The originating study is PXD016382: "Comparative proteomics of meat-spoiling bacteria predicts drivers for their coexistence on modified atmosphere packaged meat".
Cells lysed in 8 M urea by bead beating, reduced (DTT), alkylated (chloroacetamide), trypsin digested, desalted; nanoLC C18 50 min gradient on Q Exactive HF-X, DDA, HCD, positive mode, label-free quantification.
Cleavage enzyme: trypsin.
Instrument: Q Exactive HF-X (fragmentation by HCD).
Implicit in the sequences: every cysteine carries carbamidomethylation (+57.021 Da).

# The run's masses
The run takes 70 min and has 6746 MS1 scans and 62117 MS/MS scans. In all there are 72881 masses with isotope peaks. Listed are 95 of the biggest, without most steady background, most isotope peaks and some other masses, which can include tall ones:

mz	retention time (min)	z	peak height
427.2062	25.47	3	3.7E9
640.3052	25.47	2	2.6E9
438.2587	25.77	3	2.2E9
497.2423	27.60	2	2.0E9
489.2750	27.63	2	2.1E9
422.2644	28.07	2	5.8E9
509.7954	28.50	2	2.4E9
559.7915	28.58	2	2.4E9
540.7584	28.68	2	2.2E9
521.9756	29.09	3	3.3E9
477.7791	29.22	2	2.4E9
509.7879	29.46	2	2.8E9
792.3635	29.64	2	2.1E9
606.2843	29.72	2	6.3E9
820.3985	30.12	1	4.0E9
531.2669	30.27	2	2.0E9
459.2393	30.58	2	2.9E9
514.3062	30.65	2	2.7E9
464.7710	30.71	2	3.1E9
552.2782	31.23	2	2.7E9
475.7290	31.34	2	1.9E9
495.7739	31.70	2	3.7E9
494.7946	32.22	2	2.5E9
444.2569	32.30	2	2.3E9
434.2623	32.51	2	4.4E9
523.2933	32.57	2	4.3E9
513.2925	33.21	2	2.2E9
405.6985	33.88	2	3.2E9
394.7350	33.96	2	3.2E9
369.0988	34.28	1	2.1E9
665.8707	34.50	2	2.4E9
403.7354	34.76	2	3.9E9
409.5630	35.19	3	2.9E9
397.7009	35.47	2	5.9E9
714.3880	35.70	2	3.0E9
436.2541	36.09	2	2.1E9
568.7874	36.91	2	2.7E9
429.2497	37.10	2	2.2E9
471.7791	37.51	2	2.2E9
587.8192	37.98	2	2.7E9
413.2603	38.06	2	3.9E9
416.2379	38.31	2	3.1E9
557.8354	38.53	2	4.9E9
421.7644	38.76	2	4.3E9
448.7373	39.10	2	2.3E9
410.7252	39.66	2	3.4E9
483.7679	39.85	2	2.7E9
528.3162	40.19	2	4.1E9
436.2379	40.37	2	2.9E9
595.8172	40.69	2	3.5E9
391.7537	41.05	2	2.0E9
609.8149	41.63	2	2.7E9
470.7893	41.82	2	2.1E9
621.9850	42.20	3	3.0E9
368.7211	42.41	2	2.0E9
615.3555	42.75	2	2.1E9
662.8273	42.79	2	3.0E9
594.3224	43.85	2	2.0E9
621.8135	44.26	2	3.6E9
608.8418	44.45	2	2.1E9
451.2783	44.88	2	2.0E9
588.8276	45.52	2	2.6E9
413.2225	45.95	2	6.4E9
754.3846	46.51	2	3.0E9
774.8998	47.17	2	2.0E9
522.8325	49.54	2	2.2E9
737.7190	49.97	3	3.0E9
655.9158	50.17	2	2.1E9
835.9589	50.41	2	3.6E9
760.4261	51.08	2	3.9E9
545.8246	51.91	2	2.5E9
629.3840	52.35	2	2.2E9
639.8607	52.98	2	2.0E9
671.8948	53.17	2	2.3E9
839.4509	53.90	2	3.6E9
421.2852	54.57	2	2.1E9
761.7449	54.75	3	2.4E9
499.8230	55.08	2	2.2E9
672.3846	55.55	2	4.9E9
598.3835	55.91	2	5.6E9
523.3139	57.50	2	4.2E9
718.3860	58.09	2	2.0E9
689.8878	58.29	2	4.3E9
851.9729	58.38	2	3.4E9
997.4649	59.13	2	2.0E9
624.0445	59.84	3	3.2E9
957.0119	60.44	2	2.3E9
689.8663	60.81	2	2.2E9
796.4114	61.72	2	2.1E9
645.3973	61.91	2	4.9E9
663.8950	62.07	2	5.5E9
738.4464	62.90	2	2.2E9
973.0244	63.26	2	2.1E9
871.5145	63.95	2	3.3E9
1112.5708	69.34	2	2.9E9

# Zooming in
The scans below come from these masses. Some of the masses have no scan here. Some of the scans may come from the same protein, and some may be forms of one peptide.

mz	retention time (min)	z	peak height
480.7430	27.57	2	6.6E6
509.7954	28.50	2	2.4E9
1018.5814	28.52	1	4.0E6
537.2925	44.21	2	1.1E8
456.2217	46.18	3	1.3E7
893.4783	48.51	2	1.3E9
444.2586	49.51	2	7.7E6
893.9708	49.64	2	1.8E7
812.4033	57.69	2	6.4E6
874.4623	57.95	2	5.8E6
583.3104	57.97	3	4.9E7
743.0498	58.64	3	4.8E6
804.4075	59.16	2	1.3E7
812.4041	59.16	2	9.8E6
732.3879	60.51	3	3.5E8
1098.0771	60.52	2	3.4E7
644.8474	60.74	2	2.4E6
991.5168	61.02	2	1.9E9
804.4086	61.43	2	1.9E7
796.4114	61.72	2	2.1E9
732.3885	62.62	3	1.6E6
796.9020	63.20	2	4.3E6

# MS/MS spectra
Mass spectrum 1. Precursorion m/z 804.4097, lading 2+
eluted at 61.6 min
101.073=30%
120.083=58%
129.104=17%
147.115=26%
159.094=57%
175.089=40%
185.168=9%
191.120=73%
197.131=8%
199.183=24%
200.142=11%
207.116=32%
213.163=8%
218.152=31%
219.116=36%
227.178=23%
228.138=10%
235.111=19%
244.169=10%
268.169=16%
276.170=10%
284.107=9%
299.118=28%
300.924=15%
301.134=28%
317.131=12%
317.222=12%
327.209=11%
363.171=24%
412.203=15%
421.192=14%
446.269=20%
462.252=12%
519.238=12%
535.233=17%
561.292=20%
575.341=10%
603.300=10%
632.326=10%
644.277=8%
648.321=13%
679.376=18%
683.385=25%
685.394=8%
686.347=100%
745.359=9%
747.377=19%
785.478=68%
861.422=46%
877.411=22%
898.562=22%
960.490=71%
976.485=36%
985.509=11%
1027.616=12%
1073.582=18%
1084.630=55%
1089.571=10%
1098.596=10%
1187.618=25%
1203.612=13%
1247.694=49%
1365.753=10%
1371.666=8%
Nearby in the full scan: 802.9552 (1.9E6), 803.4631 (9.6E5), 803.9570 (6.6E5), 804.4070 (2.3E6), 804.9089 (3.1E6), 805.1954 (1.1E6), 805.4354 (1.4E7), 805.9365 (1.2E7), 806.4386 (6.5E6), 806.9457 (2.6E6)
Annotation: 147.115 = y1, 218.152 = y2, 317.222 = y3, 446.269 = y4, 561.292 = y5, 960.490 = y8, 1073.582 = y9, 1187.618 = y10, 219.116 = b2, 421.192 = b3, 535.233 = b4, 648.321 = b5, 861.422 = b7, 129.104 = y1-H2O, 200.142 = y2-H2O, 1371.666 = y11-H2O, 686.347 = y11-H2O++, 191.120 = a2, 185.168 = IV-CO internal, 213.163 = IV internal, 228.138 = NI internal, 301.134 = NW internal, 317.131 = W(ox)N internal, 327.209 = NIV internal, 120.083 = immonium F, 159.094 = immonium W
Best match: AFW(ox)NIVNWDEVAK
Estimated confidence: 75%

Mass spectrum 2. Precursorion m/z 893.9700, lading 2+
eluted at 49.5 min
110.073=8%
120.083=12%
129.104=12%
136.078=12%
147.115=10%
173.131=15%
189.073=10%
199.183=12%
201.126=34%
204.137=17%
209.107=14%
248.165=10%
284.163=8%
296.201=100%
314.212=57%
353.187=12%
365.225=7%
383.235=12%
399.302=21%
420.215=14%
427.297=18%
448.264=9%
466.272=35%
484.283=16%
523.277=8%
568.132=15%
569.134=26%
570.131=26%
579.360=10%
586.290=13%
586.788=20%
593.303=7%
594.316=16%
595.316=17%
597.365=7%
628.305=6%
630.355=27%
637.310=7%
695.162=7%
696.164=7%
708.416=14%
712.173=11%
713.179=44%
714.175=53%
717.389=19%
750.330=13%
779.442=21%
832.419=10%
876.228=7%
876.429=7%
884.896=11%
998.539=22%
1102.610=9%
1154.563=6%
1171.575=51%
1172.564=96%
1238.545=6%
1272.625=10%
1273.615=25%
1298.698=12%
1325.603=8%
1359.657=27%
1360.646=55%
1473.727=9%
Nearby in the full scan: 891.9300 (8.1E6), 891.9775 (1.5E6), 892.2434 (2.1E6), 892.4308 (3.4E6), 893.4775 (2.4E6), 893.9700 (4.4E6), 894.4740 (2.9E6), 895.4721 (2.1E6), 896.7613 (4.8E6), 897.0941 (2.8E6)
Annotation: 147.115 = y1, 204.137 = y2, 420.215 = y4, 630.355 = y6, 717.389 = y7, 832.419 = y8, 1172.564 = y11, 586.788 = y11++, 1273.615 = y12, 637.310 = y12++, 1360.646 = y13, 1473.727 = y14, 201.126 = b2, 314.212 = b3, 427.297 = b4, 129.104 = y1-H2O, 628.305 = y12-H2O++, 296.201 = b3-H2O, 597.365 = b6-H2O, 173.131 = a2, 399.302 = a4
Best match: LSIISTPN(deam)QDSPLSEGK
Estimated confidence: 90%
Also possible: LSIISTPNQ(deam)DSPLSEGK (5%)

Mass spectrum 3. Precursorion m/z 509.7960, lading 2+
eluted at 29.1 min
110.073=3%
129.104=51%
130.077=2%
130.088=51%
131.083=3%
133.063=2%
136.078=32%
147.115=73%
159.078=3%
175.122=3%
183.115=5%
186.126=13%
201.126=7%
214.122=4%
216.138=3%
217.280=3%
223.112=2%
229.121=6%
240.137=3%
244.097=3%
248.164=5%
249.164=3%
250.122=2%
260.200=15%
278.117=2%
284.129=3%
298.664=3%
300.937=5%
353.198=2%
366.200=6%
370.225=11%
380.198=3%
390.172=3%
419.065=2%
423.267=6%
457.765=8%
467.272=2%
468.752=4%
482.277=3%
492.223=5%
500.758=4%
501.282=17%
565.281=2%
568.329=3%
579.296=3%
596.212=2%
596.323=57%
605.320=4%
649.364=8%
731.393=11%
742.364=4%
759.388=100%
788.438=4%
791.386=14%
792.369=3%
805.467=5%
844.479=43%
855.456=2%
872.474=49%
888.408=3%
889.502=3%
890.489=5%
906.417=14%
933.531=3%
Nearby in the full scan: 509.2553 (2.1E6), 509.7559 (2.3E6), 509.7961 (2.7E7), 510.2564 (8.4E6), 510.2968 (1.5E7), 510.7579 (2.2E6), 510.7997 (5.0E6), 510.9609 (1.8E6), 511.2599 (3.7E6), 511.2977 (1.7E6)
Annotation: 147.115 = y1, 260.200 = y2, 423.267 = y3, 649.364 = y5, 805.467 = y6, 214.122 = b2, 370.225 = b3, 596.323 = b5, 298.664 = b5++, 759.388 = b6, 380.198 = b6++, 872.474 = b7, 129.104 = y1-H2O, 130.088 = y1-NH3, 788.438 = y6-NH3, 353.198 = b3-NH3, 579.296 = b5-NH3, 742.364 = b6-NH3, 186.126 = a2, 568.329 = a5, 731.393 = a6, 844.479 = a7, 501.282 = prec-NH3++, 390.172 = PEY internal, 482.277 = VRPE internal, 136.078 = immonium Y
Best match: NVRPEYIK
Estimated confidence: 99%

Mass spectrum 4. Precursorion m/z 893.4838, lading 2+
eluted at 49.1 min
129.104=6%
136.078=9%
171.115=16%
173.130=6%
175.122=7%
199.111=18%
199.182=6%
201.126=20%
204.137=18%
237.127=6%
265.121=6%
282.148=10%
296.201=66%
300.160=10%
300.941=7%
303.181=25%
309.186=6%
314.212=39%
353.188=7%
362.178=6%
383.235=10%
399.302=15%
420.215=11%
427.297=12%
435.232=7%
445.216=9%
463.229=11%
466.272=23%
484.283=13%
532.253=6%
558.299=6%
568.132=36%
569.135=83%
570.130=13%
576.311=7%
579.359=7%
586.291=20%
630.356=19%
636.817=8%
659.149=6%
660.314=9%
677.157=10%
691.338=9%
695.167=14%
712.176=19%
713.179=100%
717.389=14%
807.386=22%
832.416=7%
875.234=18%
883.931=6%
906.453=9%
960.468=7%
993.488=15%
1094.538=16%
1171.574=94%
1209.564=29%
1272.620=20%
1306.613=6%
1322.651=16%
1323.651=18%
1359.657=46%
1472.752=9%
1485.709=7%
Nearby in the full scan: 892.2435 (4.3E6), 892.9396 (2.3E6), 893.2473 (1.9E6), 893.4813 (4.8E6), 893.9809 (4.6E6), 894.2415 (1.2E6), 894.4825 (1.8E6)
Against scan 2, the neutral mass is about 0.97 Da lighter. The peaks in common include scan 2's b2, b3, b4, y2, y4, y6, y7 and y8. Moved by the same mass, divided by the ion's charge: scan 2's y11 to 1171.574, y11++ to 586.291, y12 to 1272.620, y12++ to 636.817, y13 to 1359.657.
Annotation: 204.137 = y2, 420.215 = y4, 630.356 = y6, 717.389 = y7, 832.416 = y8, 960.468 = y9, 1171.574 = y11, 586.291 = y11++, 1272.620 = y12, 636.817 = y12++, 1359.657 = y13, 1472.752 = y14, 201.126 = b2, 314.212 = b3, 427.297 = b4, 129.104 = y1-H2O, 296.201 = b3-H2O, 173.130 = a2, 399.302 = a4
Best match: LSIISTPNQDSPLSEGK
Estimated confidence: 90%
Likely co-fragmented peptide: TPTYLDTSVFQNDQR (2+), giving 175.122 = y1, 199.111 = b2, 300.160 = b3, 303.181 = y2, 532.253 = y4, 576.311 = b5, 660.314 = y5, 691.338 = b6, 807.386 = y6, 906.453 = y7, 993.488 = y8, 1094.538 = y9, 1209.564 = y10, 1322.651 = y11, 1485.709 = y12

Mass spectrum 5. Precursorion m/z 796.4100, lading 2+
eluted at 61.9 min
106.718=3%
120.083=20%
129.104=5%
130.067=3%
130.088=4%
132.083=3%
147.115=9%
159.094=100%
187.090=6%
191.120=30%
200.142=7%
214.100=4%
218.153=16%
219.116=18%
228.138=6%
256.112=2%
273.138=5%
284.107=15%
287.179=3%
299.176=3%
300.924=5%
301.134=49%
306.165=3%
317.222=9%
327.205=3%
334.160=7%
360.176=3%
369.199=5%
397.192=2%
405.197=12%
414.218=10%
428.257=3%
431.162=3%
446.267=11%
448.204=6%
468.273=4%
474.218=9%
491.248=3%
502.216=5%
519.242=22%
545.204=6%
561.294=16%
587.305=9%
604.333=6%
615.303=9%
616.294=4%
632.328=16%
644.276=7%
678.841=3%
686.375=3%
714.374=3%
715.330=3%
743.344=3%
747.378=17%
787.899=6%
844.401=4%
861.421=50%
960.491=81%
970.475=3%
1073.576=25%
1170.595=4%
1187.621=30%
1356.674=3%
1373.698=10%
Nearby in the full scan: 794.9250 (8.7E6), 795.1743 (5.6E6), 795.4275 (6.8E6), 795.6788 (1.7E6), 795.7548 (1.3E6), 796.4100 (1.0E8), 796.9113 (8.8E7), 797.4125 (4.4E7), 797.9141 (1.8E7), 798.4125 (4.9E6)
Annotation: 147.115 = y1, 218.153 = y2, 317.222 = y3, 446.267 = y4, 561.294 = y5, 747.378 = y6, 861.421 = y7, 960.491 = y8, 1073.576 = y9, 1187.621 = y10, 1373.698 = y11, 219.116 = b2, 405.197 = b3, 519.242 = b4, 632.328 = b5, 129.104 = y1-H2O, 130.088 = y1-NH3, 200.142 = y2-H2O, 428.257 = y4-H2O, 844.401 = y7-NH3, 1170.595 = y10-NH3, 1356.674 = y11-NH3, 678.841 = y11-NH3++, 502.216 = b4-NH3, 615.303 = b5-NH3, 714.374 = b6-NH3, 191.120 = a2, 491.248 = a4, 604.333 = a5, 787.899 = prec-NH3++, 228.138 = NI internal, 273.138 = WN-CO internal, 301.134 = WN internal, 306.165 = FW-CO internal, 327.205 = NIV internal, 334.160 = FW internal, 414.218 = WNI internal, 431.162 = WDE internal, 448.204 = FWN internal, 545.204 = NWDE internal, 120.083 = immonium F, 159.094 = immonium W
Best match: AFWNIVNWDEVAK
Estimated confidence: 99%

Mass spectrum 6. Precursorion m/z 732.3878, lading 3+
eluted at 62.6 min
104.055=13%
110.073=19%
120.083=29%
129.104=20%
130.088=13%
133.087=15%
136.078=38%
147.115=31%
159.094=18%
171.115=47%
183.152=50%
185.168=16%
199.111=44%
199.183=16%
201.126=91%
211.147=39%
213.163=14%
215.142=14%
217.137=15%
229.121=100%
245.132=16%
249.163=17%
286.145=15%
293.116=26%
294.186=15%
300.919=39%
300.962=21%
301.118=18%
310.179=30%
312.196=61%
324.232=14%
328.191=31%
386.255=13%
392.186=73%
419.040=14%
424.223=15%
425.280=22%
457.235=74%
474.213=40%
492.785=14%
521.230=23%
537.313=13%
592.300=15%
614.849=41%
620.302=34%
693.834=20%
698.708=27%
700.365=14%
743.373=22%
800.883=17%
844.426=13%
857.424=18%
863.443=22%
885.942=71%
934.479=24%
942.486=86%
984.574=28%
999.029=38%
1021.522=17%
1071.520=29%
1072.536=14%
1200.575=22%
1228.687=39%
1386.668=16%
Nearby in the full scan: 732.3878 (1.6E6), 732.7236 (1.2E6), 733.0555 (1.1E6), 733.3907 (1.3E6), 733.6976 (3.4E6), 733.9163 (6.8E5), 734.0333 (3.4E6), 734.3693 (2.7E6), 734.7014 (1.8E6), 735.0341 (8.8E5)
Annotation: 147.115 = y1, 310.179 = y2, 424.223 = y3, 537.313 = y4, 700.365 = y5, 863.443 = y6, 934.479 = y7, 1071.520 = y8, 1200.575 = y9, 1386.668 = y10, 693.834 = y10++, 743.373 = y11++, 800.883 = y12++, 857.424 = y13++, 885.942 = y14++, 942.486 = y15++, 999.029 = y16++, 698.708 = y17+++, 199.111 = b2, 312.196 = b3, 425.280 = b4, 129.104 = y1-H2O, 130.088 = y1-NH3, 294.186 = b3-H2O, 171.115 = a2, 183.152 = PI-CO internal, 201.126 = LD-CO internal, 211.147 = PI internal, 229.121 = LD internal, 286.145 = GLD internal, 324.232 = PIL internal, 328.191 = LDV internal, 110.073 = immonium H, 136.078 = immonium Y, 159.094 = immonium W
Best match: TPILGLDVWEHAYYLNYK
Estimated confidence: 99%

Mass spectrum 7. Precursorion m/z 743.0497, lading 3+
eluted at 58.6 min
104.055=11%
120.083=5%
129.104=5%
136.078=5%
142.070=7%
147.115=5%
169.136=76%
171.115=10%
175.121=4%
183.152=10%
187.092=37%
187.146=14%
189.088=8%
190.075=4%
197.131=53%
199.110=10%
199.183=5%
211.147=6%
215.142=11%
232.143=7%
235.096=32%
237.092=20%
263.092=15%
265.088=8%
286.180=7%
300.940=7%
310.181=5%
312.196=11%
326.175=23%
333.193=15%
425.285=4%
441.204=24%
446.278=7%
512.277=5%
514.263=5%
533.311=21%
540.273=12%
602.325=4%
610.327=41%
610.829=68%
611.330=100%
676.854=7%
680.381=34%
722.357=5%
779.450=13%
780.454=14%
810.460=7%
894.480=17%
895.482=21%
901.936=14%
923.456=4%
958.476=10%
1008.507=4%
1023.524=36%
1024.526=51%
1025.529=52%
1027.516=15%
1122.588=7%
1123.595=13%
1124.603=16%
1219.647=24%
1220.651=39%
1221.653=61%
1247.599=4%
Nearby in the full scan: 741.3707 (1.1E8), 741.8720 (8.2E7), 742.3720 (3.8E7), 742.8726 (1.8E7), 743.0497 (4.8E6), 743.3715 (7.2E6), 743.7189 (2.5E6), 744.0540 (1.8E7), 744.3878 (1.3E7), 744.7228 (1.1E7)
Annotation: 147.115 = y1, 310.181 = y2, 901.936 = y14++, 958.476 = y15++, 199.110 = b2, 312.196 = b3, 425.285 = b4, 129.104 = y1-H2O, 171.115 = a2, 136.078 = immonium Y
Best match: TPILGLDVW(diox)EHAYYLNYK
Estimated confidence: 30%

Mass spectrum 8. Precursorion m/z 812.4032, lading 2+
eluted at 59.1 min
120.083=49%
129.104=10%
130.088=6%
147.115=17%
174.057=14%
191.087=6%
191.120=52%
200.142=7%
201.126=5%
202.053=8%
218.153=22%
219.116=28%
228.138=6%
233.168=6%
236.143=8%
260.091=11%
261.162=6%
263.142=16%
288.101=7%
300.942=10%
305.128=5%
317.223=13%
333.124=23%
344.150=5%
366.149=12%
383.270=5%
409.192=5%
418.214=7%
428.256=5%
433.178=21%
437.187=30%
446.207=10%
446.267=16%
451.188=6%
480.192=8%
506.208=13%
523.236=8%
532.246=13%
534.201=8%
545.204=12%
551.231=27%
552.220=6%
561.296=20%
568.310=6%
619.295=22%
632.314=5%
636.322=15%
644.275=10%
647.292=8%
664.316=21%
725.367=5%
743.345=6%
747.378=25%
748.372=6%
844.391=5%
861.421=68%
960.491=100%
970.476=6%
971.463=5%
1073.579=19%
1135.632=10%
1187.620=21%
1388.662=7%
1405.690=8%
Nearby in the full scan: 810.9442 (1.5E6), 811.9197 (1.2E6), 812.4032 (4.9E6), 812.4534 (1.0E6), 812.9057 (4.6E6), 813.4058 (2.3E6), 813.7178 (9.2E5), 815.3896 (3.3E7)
Against scan 5, this peptide measures about 31.99 Da heavier. Recurring here: that scan's y3, y4, y5, y6, y7, y8, y9 and y10. Moved by the same mass: scan 5's b3 to 437.187, b4 to 551.231, b5 to 664.316, y11 to 1405.690.
Annotation: 147.115 = y1, 218.153 = y2, 317.223 = y3, 446.267 = y4, 561.296 = y5, 747.378 = y6, 861.421 = y7, 960.491 = y8, 1073.579 = y9, 1187.620 = y10, 1405.690 = y11, 219.116 = b2, 437.187 = b3, 551.231 = b4, 664.316 = b5, 129.104 = y1-H2O, 130.088 = y1-NH3, 200.142 = y2-H2O, 201.126 = y2-NH3, 428.256 = y4-H2O, 844.391 = y7-NH3, 1388.662 = y11-NH3, 534.201 = b4-NH3, 647.292 = b5-NH3, 191.120 = a2, 409.192 = a3, 523.236 = a4, 636.322 = a5, 228.138 = NI internal, 305.128 = W(diox)N-CO internal, 333.124 = W(diox)N internal, 344.150 = DEV internal, 366.149 = FW(diox) internal, 446.207 = W(diox)NI internal, 480.192 = FW(diox)N internal, 545.204 = NWDE internal, 120.083 = immonium F
Best match: AFW(diox)NIVNWDEVAK
Estimated confidence: 90%

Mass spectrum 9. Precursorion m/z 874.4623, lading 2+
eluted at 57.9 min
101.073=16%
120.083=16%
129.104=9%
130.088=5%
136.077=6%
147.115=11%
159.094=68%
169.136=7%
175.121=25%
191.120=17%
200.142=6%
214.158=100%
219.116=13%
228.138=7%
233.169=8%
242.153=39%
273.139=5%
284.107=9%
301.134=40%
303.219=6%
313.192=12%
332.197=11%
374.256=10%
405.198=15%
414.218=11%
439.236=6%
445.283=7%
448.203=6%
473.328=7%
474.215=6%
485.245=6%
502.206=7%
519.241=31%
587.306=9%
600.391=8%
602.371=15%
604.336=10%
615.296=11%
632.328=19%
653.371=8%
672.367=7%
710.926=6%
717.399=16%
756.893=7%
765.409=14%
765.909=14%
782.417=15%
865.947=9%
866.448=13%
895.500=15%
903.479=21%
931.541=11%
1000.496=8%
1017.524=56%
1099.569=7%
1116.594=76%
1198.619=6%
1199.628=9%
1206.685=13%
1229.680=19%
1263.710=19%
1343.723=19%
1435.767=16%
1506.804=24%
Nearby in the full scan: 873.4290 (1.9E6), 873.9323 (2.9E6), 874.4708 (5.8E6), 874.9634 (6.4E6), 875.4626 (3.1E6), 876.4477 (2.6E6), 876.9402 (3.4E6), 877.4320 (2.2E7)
Compared with scan 5, this peptide measures about 156.10 Da heavier. Recurring here: that scan's b2, b3, b4 and b5. Moved by the same mass: scan 5's y1 to 303.219 (y2 here), y2 to 374.256 (y3 here), y3 to 473.328 (y4 here), y4 to 602.371 (y5 here), y5 to 717.399 (y6 here).
Annotation: 175.121 = y1, 303.219 = y2, 374.256 = y3, 473.328 = y4, 602.371 = y5, 717.399 = y6, 903.479 = y7, 1017.524 = y8, 1116.594 = y9, 1229.680 = y10, 1343.723 = y11, 672.367 = y11++, 765.409 = y12++, 219.116 = b2, 405.198 = b3, 519.241 = b4, 632.328 = b5, 1000.496 = y8-NH3, 1099.569 = y9-NH3, 756.893 = y12-NH3++, 615.296 = b5-NH3, 191.120 = a2, 604.336 = a5, 865.947 = prec-NH3++, 200.142 = AK internal, 228.138 = NI internal, 273.139 = WN-CO internal, 301.134 = WN internal, 414.218 = WNI internal, 448.203 = FWN internal, 120.083 = immonium F, 159.094 = immonium W, 765.909 = y12++ isotope, 866.448 = prec-NH3++ isotope
Best match: AFWNIVNWDEVAKR
Estimated confidence: 99%

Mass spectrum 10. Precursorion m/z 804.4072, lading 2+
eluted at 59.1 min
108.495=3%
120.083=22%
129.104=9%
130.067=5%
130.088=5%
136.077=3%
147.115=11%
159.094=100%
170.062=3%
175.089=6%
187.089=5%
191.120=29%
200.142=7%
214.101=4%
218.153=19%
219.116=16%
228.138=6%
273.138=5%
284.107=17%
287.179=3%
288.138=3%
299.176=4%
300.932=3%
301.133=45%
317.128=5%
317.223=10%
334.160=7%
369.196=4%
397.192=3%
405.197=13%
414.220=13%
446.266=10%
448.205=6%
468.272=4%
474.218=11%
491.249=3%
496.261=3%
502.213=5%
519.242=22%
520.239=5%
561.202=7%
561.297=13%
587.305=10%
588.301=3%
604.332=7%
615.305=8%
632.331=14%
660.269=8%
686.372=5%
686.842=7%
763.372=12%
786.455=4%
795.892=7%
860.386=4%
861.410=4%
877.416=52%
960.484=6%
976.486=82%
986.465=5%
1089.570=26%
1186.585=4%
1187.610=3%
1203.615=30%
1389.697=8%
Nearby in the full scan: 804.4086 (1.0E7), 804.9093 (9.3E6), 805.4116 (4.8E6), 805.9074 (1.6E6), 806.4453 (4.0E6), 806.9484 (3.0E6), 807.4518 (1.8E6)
Relative to scan 5, the neutral mass is about 15.99 Da heavier. The peaks in common include scan 5's b3, b4, b5, y1, y2, y3, y4 and y5. Moved by the same mass: scan 5's y6 to 763.372, y7 to 877.416, y8 to 976.486, y9 to 1089.570, y10 to 1203.615.
Annotation: 147.115 = y1, 218.153 = y2, 317.223 = y3, 446.266 = y4, 561.297 = y5, 763.372 = y6, 877.416 = y7, 976.486 = y8, 1089.570 = y9, 1203.615 = y10, 1389.697 = y11, 219.116 = b2, 405.197 = b3, 519.242 = b4, 632.331 = b5, 129.104 = y1-H2O, 130.088 = y1-NH3, 200.142 = y2-H2O, 860.386 = y7-NH3, 1186.585 = y10-NH3, 686.842 = y11-NH3++, 502.213 = b4-NH3, 615.305 = b5-NH3, 191.120 = a2, 491.249 = a4, 604.332 = a5, 795.892 = prec-NH3++, 228.138 = NI internal, 273.138 = WN-CO internal, 301.133 = WN internal, 317.128 = NW(ox) internal, 334.160 = FW internal, 414.220 = WNI internal, 448.205 = FWN internal, 561.202 = NW(ox)DE internal, 120.083 = immonium F, 159.094 = immonium W
Best match: AFWNIVNW(ox)DEVAK
Estimated confidence: 75%

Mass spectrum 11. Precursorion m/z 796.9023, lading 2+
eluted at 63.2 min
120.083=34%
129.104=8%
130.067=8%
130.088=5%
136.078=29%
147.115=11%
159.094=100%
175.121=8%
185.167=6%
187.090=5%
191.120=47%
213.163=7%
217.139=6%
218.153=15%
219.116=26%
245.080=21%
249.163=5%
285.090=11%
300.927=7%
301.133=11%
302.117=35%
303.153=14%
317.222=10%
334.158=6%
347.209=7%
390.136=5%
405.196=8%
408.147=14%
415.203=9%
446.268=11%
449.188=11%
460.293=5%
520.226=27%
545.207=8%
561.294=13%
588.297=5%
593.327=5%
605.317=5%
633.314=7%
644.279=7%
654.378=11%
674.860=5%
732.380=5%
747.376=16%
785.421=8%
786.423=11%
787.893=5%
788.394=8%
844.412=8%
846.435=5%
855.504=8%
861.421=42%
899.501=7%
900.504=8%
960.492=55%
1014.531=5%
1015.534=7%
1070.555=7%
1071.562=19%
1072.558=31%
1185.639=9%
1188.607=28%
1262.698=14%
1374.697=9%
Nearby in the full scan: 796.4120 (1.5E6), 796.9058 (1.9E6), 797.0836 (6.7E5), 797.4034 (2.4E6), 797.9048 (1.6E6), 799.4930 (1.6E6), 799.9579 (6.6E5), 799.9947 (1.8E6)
Relative to scan 5, this peptide measures about 0.98 Da heavier. The peaks in common include scan 5's y1, y2, y3, y4, y5, y6, y7 and y8. Moved by the same mass: scan 5's b4 to 520.226, b5 to 633.314, y10 to 1188.607, y11 to 1374.697.
Annotation: 147.115 = y1, 218.153 = y2, 317.222 = y3, 446.268 = y4, 561.294 = y5, 747.376 = y6, 861.421 = y7, 960.492 = y8, 1188.607 = y10, 1374.697 = y11, 219.116 = b2, 405.196 = b3, 520.226 = b4, 633.314 = b5, 732.380 = b6, 129.104 = y1-H2O, 130.088 = y1-NH3, 191.120 = a2, 605.317 = a5, 787.893 = prec-H2O++, 788.394 = prec-NH3++, 185.167 = IV-CO internal, 213.163 = IV internal, 245.080 = DE internal, 301.133 = NW internal, 302.117 = WN(deam) internal, 334.158 = FW internal, 415.203 = WN(deam)I internal, 449.188 = FWN(deam) internal, 545.207 = NWDE internal, 120.083 = immonium F, 159.094 = immonium W
Best match: AFWN(deam)IVNWDEVAK
Estimated confidence: 99%

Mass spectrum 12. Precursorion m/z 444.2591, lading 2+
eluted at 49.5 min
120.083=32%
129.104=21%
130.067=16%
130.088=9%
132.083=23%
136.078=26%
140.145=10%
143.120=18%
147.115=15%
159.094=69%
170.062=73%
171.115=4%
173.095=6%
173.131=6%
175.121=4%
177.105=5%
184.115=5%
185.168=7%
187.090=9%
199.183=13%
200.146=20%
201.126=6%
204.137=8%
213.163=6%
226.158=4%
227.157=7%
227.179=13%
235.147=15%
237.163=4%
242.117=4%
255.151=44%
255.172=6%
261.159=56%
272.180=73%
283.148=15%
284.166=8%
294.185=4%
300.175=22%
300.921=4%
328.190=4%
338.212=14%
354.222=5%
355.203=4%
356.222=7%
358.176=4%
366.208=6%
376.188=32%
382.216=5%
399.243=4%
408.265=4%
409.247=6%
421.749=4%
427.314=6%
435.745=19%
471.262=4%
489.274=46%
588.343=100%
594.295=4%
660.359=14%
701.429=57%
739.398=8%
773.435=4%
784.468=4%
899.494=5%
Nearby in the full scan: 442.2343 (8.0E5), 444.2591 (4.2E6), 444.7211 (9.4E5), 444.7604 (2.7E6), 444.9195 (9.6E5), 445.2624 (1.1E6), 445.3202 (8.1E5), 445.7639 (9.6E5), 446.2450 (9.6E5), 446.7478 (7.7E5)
Annotation: 147.115 = y1, 204.137 = y2, 261.159 = y3, 376.188 = y4, 489.274 = y5, 588.343 = y6, 701.429 = y7, 300.175 = b2, 399.243 = b3, 129.104 = y1-H2O, 130.088 = y1-NH3, 358.176 = y4-H2O, 471.262 = y5-H2O, 272.180 = a2, 435.745 = prec-NH3++, 185.168 = LV-CO internal, 213.163 = LV internal, 328.190 = VLD internal, 159.094 = immonium W
Best match: WLVLDGGK
Estimated confidence: 99%

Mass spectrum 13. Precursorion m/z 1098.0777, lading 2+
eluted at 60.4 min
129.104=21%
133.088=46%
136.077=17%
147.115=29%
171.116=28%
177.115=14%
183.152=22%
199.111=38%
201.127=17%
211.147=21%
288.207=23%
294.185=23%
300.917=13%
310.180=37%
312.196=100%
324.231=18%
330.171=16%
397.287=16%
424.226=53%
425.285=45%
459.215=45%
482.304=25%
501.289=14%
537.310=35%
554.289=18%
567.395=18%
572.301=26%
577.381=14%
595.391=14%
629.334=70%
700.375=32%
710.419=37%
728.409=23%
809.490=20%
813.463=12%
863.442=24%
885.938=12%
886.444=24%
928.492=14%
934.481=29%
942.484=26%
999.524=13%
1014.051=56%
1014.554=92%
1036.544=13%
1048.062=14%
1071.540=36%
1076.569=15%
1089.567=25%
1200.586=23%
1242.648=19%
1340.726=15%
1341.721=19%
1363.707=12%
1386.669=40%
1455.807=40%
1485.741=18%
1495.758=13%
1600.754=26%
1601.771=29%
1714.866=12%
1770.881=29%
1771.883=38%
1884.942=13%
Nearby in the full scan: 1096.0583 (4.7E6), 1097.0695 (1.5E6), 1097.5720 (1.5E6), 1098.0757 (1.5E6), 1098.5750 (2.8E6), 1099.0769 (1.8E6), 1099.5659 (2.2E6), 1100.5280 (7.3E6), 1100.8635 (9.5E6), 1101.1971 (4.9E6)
Same neutral mass as scan 6, in a different charge state, but 2 min earlier. Shared peaks include scan 6's y5, y6, y7, y8, y9, y10, y14++ and y15++.
Annotation: 147.115 = y1, 310.180 = y2, 424.226 = y3, 537.310 = y4, 700.375 = y5, 863.442 = y6, 934.481 = y7, 1071.540 = y8, 1200.586 = y9, 1386.669 = y10, 1485.741 = y11, 1600.754 = y12, 1770.881 = y14, 885.938 = y14++, 942.484 = y15++, 199.111 = b2, 312.196 = b3, 425.285 = b4, 482.304 = b5, 595.391 = b6, 710.419 = b7, 809.490 = b8, 129.104 = y1-H2O, 294.185 = b3-H2O, 577.381 = b6-H2O, 171.116 = a2, 397.287 = a4, 567.395 = a6, 1089.567 = prec-NH3++, 183.152 = PI-CO internal, 211.147 = PI internal, 324.231 = PIL internal, 136.077 = immonium Y, 886.444 = y14++ isotope, 1601.771 = y12 isotope, 1771.883 = y14 isotope
Best match: TPILGLDVWEHAYYLNYK
Estimated confidence: 99%

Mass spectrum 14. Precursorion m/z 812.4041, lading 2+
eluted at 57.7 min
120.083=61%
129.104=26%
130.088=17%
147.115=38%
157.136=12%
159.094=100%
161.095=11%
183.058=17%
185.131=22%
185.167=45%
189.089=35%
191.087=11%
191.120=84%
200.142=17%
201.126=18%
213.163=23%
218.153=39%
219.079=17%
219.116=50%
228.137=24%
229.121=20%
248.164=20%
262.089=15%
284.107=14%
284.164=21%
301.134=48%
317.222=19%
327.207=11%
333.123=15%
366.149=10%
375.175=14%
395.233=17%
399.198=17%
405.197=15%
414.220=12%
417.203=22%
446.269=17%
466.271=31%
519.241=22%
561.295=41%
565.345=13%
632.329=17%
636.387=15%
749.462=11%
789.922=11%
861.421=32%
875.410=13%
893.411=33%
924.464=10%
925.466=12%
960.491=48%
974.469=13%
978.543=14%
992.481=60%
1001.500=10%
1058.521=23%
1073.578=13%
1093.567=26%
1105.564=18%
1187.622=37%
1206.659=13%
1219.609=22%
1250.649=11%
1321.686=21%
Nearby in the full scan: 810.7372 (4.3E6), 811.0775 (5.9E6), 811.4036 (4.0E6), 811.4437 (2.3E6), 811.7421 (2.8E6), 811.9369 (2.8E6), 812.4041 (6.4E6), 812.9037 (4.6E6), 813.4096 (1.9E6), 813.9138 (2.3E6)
The same precursor as scan 8. A modification may sit on another residue here, which would move the fragments between the two sites. Shared peaks include scan 8's b2, y1, y2, y3, y4 and y5.
Annotation: 147.115 = y1, 218.153 = y2, 317.222 = y3, 446.269 = y4, 561.295 = y5, 893.411 = y7, 992.481 = y8, 1105.564 = y9, 1219.609 = y10, 219.116 = b2, 405.197 = b3, 519.241 = b4, 632.329 = b5, 129.104 = y1-H2O, 130.088 = y1-NH3, 200.142 = y2-H2O, 201.126 = y2-NH3, 875.410 = y7-H2O, 974.469 = y8-H2O, 191.120 = a2, 185.167 = IV-CO internal, 213.163 = IV internal, 228.137 = NI internal, 229.121 = EV internal, 301.134 = WN internal, 327.207 = NIV internal, 333.123 = NW(diox) internal, 414.220 = WNI internal, 120.083 = immonium F, 159.094 = immonium W
Best match: AFWNIVNW(diox)DEVAK
Estimated confidence: 85%

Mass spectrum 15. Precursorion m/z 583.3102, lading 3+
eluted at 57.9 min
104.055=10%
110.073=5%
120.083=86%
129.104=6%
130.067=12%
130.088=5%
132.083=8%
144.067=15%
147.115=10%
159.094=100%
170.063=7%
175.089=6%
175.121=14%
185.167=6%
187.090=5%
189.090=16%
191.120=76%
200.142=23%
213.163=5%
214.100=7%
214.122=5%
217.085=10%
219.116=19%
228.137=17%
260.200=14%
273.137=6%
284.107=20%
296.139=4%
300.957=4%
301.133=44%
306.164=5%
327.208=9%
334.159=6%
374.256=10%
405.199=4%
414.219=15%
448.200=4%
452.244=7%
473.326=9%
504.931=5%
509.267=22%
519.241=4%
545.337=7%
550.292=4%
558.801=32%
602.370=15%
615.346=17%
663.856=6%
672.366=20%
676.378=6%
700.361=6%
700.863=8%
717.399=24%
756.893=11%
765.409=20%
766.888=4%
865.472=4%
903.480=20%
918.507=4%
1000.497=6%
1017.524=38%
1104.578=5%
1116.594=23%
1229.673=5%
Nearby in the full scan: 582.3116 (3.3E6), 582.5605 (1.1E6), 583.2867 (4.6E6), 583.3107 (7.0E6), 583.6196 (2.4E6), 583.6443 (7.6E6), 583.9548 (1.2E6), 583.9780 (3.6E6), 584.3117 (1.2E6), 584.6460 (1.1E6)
Same neutral mass as scan 9, at another charge and at about the same time. The peaks in common include scan 9's y5, y6, y7, y8, y9, y10, y11++ and y12++.
Annotation: 175.121 = y1, 374.256 = y3, 473.326 = y4, 602.370 = y5, 717.399 = y6, 903.480 = y7, 452.244 = y7++, 1017.524 = y8, 509.267 = y8++, 1116.594 = y9, 558.801 = y9++, 1229.673 = y10, 615.346 = y10++, 672.366 = y11++, 765.409 = y12++, 219.116 = b2, 405.199 = b3, 519.241 = b4, 1000.497 = y8-NH3, 550.292 = y9-NH3++, 663.856 = y11-NH3++, 756.893 = y12-NH3++, 191.120 = a2, 185.167 = IV-CO internal, 200.142 = AK internal, 213.163 = IV internal, 214.122 = VN internal, 228.137 = NI internal, 273.137 = WN-CO internal, 301.133 = WN internal, 306.164 = FW-CO internal, 327.208 = NIV internal, 334.159 = FW internal, 414.219 = WNI internal, 120.083 = immonium F, 159.094 = immonium W
Best match: AFWNIVNWDEVAKR
Estimated confidence: 99%

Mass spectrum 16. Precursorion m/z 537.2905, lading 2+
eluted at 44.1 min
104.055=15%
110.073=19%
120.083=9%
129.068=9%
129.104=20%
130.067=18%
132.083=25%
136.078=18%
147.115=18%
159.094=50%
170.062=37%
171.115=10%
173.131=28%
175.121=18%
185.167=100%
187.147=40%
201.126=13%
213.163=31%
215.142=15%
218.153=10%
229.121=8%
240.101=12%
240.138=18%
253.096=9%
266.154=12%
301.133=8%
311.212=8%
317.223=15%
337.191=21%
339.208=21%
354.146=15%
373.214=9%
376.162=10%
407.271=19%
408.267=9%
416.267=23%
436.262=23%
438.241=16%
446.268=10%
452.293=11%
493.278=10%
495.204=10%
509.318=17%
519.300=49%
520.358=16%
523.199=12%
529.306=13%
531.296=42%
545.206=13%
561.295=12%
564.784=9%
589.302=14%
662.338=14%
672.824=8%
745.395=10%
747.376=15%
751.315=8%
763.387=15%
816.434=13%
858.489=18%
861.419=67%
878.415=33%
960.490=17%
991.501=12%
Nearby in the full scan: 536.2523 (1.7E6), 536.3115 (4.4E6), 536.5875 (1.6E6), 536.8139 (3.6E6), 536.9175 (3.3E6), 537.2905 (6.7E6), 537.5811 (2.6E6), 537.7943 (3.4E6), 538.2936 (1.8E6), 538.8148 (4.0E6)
Relative to scan 5, this peptide measures about 518.24 Da lighter. The peaks in common include scan 5's y1, y2, y3, y4, y5, y6, y7 and y8.
Annotation: 147.115 = y1, 218.153 = y2, 317.223 = y3, 446.268 = y4, 561.295 = y5, 747.376 = y6, 861.419 = y7, 960.490 = y8, 213.163 = b2, 129.104 = y1-H2O, 201.126 = y2-NH3, 185.167 = a2, 545.206 = NWDE internal, 159.094 = immonium W
Best match: IVNWDEVAK
Estimated confidence: 99%

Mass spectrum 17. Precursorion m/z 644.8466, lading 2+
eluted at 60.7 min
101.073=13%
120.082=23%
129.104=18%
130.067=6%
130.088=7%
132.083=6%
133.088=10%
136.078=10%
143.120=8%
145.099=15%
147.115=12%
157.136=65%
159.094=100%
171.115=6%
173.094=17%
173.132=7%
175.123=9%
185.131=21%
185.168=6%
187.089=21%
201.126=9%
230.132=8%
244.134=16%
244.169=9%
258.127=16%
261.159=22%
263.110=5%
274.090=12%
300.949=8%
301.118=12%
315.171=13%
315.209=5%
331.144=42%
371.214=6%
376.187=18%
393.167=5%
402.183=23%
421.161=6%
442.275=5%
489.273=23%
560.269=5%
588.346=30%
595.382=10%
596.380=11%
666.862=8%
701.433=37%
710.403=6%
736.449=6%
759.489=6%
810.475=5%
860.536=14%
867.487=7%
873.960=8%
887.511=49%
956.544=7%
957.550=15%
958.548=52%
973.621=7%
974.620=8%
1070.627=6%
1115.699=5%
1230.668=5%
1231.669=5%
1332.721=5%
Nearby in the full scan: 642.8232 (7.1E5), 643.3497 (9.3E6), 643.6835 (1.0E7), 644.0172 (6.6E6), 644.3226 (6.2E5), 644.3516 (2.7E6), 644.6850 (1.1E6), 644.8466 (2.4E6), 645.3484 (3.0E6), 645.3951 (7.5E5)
Relative to scan 12, this peptide measures about 401.17 Da heavier. Recurring here: that scan's y1, y3, y4, y5, y6 and y7.
Annotation: 147.115 = y1, 261.159 = y3, 376.187 = y4, 489.273 = y5, 588.346 = y6, 701.433 = y7, 887.511 = y8, 958.548 = y9, 331.144 = b3, 402.183 = b4, 129.104 = y1-H2O, 130.088 = y1-NH3, 244.134 = y3-NH3, 230.132 = WA-CO internal, 258.127 = WA internal, 371.214 = AWL internal, 159.094 = immonium W
Best match: SGWAWLVLDGGK
Estimated confidence: 99%

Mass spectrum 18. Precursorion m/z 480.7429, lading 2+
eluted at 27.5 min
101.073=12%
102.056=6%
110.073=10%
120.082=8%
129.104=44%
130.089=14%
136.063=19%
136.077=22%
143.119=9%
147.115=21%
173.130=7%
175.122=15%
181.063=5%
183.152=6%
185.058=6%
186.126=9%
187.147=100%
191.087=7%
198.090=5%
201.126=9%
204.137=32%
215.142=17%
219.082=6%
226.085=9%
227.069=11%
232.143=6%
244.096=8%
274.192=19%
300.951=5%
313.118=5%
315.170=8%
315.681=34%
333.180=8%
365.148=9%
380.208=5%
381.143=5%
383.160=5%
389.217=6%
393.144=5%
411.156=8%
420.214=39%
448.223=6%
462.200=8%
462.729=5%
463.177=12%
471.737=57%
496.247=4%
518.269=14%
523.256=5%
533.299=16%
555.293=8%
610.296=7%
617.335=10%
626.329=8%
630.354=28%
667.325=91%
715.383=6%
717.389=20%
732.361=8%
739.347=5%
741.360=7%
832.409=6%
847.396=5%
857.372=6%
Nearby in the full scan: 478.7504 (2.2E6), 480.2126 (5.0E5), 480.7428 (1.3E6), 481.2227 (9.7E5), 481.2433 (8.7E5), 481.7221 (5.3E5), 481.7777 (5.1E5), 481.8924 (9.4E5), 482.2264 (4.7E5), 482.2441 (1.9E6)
Against scan 4, this peptide measures about 825.48 Da lighter. Recurring here: that scan's y2, y4, y6, y7 and y8.
Annotation: 147.115 = y1, 204.137 = y2, 333.180 = y3, 420.214 = y4, 533.299 = y5, 630.354 = y6, 315.681 = y6++, 717.389 = y7, 832.409 = y8, 244.096 = b2, 129.104 = y1-H2O, 130.089 = y1-NH3, 186.126 = y2-H2O, 315.170 = y3-H2O, 226.085 = b2-H2O, 227.069 = b2-NH3, 313.118 = b3-H2O, 411.156 = b4-NH3, 523.256 = b5-H2O, 610.296 = b6-H2O, 101.073 = a1, 471.737 = prec-H2O++, 102.056 = immonium E
Best match: QDSPLSEGK
Estimated confidence: 99%

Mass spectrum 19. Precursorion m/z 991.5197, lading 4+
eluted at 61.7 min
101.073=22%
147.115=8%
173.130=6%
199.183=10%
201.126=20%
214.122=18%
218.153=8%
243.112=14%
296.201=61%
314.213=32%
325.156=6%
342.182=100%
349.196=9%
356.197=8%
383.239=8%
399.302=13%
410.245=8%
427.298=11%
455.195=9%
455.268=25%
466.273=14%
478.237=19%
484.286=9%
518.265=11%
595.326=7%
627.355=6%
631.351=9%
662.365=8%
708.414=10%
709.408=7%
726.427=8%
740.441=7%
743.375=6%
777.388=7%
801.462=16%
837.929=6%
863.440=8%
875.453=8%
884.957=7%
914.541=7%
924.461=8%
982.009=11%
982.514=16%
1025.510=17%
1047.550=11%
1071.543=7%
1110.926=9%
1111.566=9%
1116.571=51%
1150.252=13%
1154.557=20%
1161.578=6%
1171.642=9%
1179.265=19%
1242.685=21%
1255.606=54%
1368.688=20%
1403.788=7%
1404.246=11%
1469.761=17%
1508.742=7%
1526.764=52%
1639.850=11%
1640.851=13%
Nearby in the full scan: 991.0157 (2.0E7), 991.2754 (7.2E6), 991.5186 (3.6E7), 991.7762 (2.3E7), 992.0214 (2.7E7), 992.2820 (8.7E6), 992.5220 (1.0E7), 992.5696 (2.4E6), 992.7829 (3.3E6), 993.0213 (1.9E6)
Against scan 2, this peptide measures about 2176.12 Da heavier. The peaks in common include that scan's b2, b3, b4 and y1.
Annotation: 147.115 = y1, 863.440 = y6, 1071.543 = y8, 743.375 = y11++, 1047.550 = y17++, 201.126 = b2, 314.213 = b3, 427.298 = b4, 1640.851 = b16, 884.957 = b17++, 342.182 = y5-NH3++, 296.201 = b3-H2O, 173.130 = a2, 399.302 = a4, 101.073 = immonium Q
Best match: LSIISTPN(deam)QDSPLSEGKTPILGLDVWEHAYYLNYK
Estimated confidence: 60%
Also possible: LSIISTPNQ(deam)DSPLSEGKTPILGLDVWEHAYYLNYK (15%); LSIISTPNQDSPLSEGKTPILGLDVWEHAYYLNYK isolated at M+1 (15%)

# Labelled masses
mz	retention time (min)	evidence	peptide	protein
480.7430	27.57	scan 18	QDSPLSEGK	Superoxide dismutase (A0A2R8A1D1)
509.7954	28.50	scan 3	NVRPEYIK	Superoxide dismutase (A0A2R8A1D1)
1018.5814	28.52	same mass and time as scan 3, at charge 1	NVRPEYIK	Superoxide dismutase (A0A2R8A1D1)
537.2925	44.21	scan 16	IVNWDEVAK	Superoxide dismutase (A0A2R8A1D1)
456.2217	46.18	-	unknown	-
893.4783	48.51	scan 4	LSIISTPNQDSPLSEGK	Superoxide dismutase (A0A2R8A1D1)
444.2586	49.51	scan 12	WLVLDGGK	Superoxide dismutase (A0A2R8A1D1)
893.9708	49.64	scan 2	LSIISTPN(deam)QDSPLSEGK (site uncertain)	Superoxide dismutase (A0A2R8A1D1)
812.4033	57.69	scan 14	AFWNIVNW(diox)DEVAK	Superoxide dismutase (A0A2R8A1D1)
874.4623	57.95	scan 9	AFWNIVNWDEVAKR	Superoxide dismutase (A0A2R8A1D1)
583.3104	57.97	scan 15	AFWNIVNWDEVAKR	Superoxide dismutase (A0A2R8A1D1)
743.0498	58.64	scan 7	TPILGLDVW(diox)EHAYYLNYK (only a guess)	Superoxide dismutase (A0A2R8A1D1), if the peptide is right
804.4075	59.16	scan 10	AFWNIVNW(ox)DEVAK (uncertain)	Superoxide dismutase (A0A2R8A1D1), if the peptide is right
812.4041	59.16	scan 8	AFW(diox)NIVNWDEVAK	Superoxide dismutase (A0A2R8A1D1)
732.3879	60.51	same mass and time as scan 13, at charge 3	TPILGLDVWEHAYYLNYK	Superoxide dismutase (A0A2R8A1D1)
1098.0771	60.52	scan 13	TPILGLDVWEHAYYLNYK	Superoxide dismutase (A0A2R8A1D1)
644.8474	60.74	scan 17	SGWAWLVLDGGK	Superoxide dismutase (A0A2R8A1D1)
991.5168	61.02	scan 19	LSIISTPN(deam)QDSPLSEGKTPILGLDVWEHAYYLNYK (uncertain)	Superoxide dismutase (A0A2R8A1D1)
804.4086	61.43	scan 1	AFW(ox)NIVNWDEVAK (uncertain)	Superoxide dismutase (A0A2R8A1D1), if the peptide is right
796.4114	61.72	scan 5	AFWNIVNWDEVAK	Superoxide dismutase (A0A2R8A1D1)
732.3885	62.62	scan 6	TPILGLDVWEHAYYLNYK	Superoxide dismutase (A0A2R8A1D1)
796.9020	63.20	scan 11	AFWN(deam)IVNWDEVAK	Superoxide dismutase (A0A2R8A1D1)

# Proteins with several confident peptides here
- Scans 2, 3, 4, 5, 6, 8, 9, 11, 12, 13, 14, 15, 16, 17, 18 and 19: 10 peptides of Superoxide dismutase (CKN69_12315, A0A2R8A1D1). These scans cover residues 129-197 of its 202 residues. Scans 1, 7 and 10 may belong here too.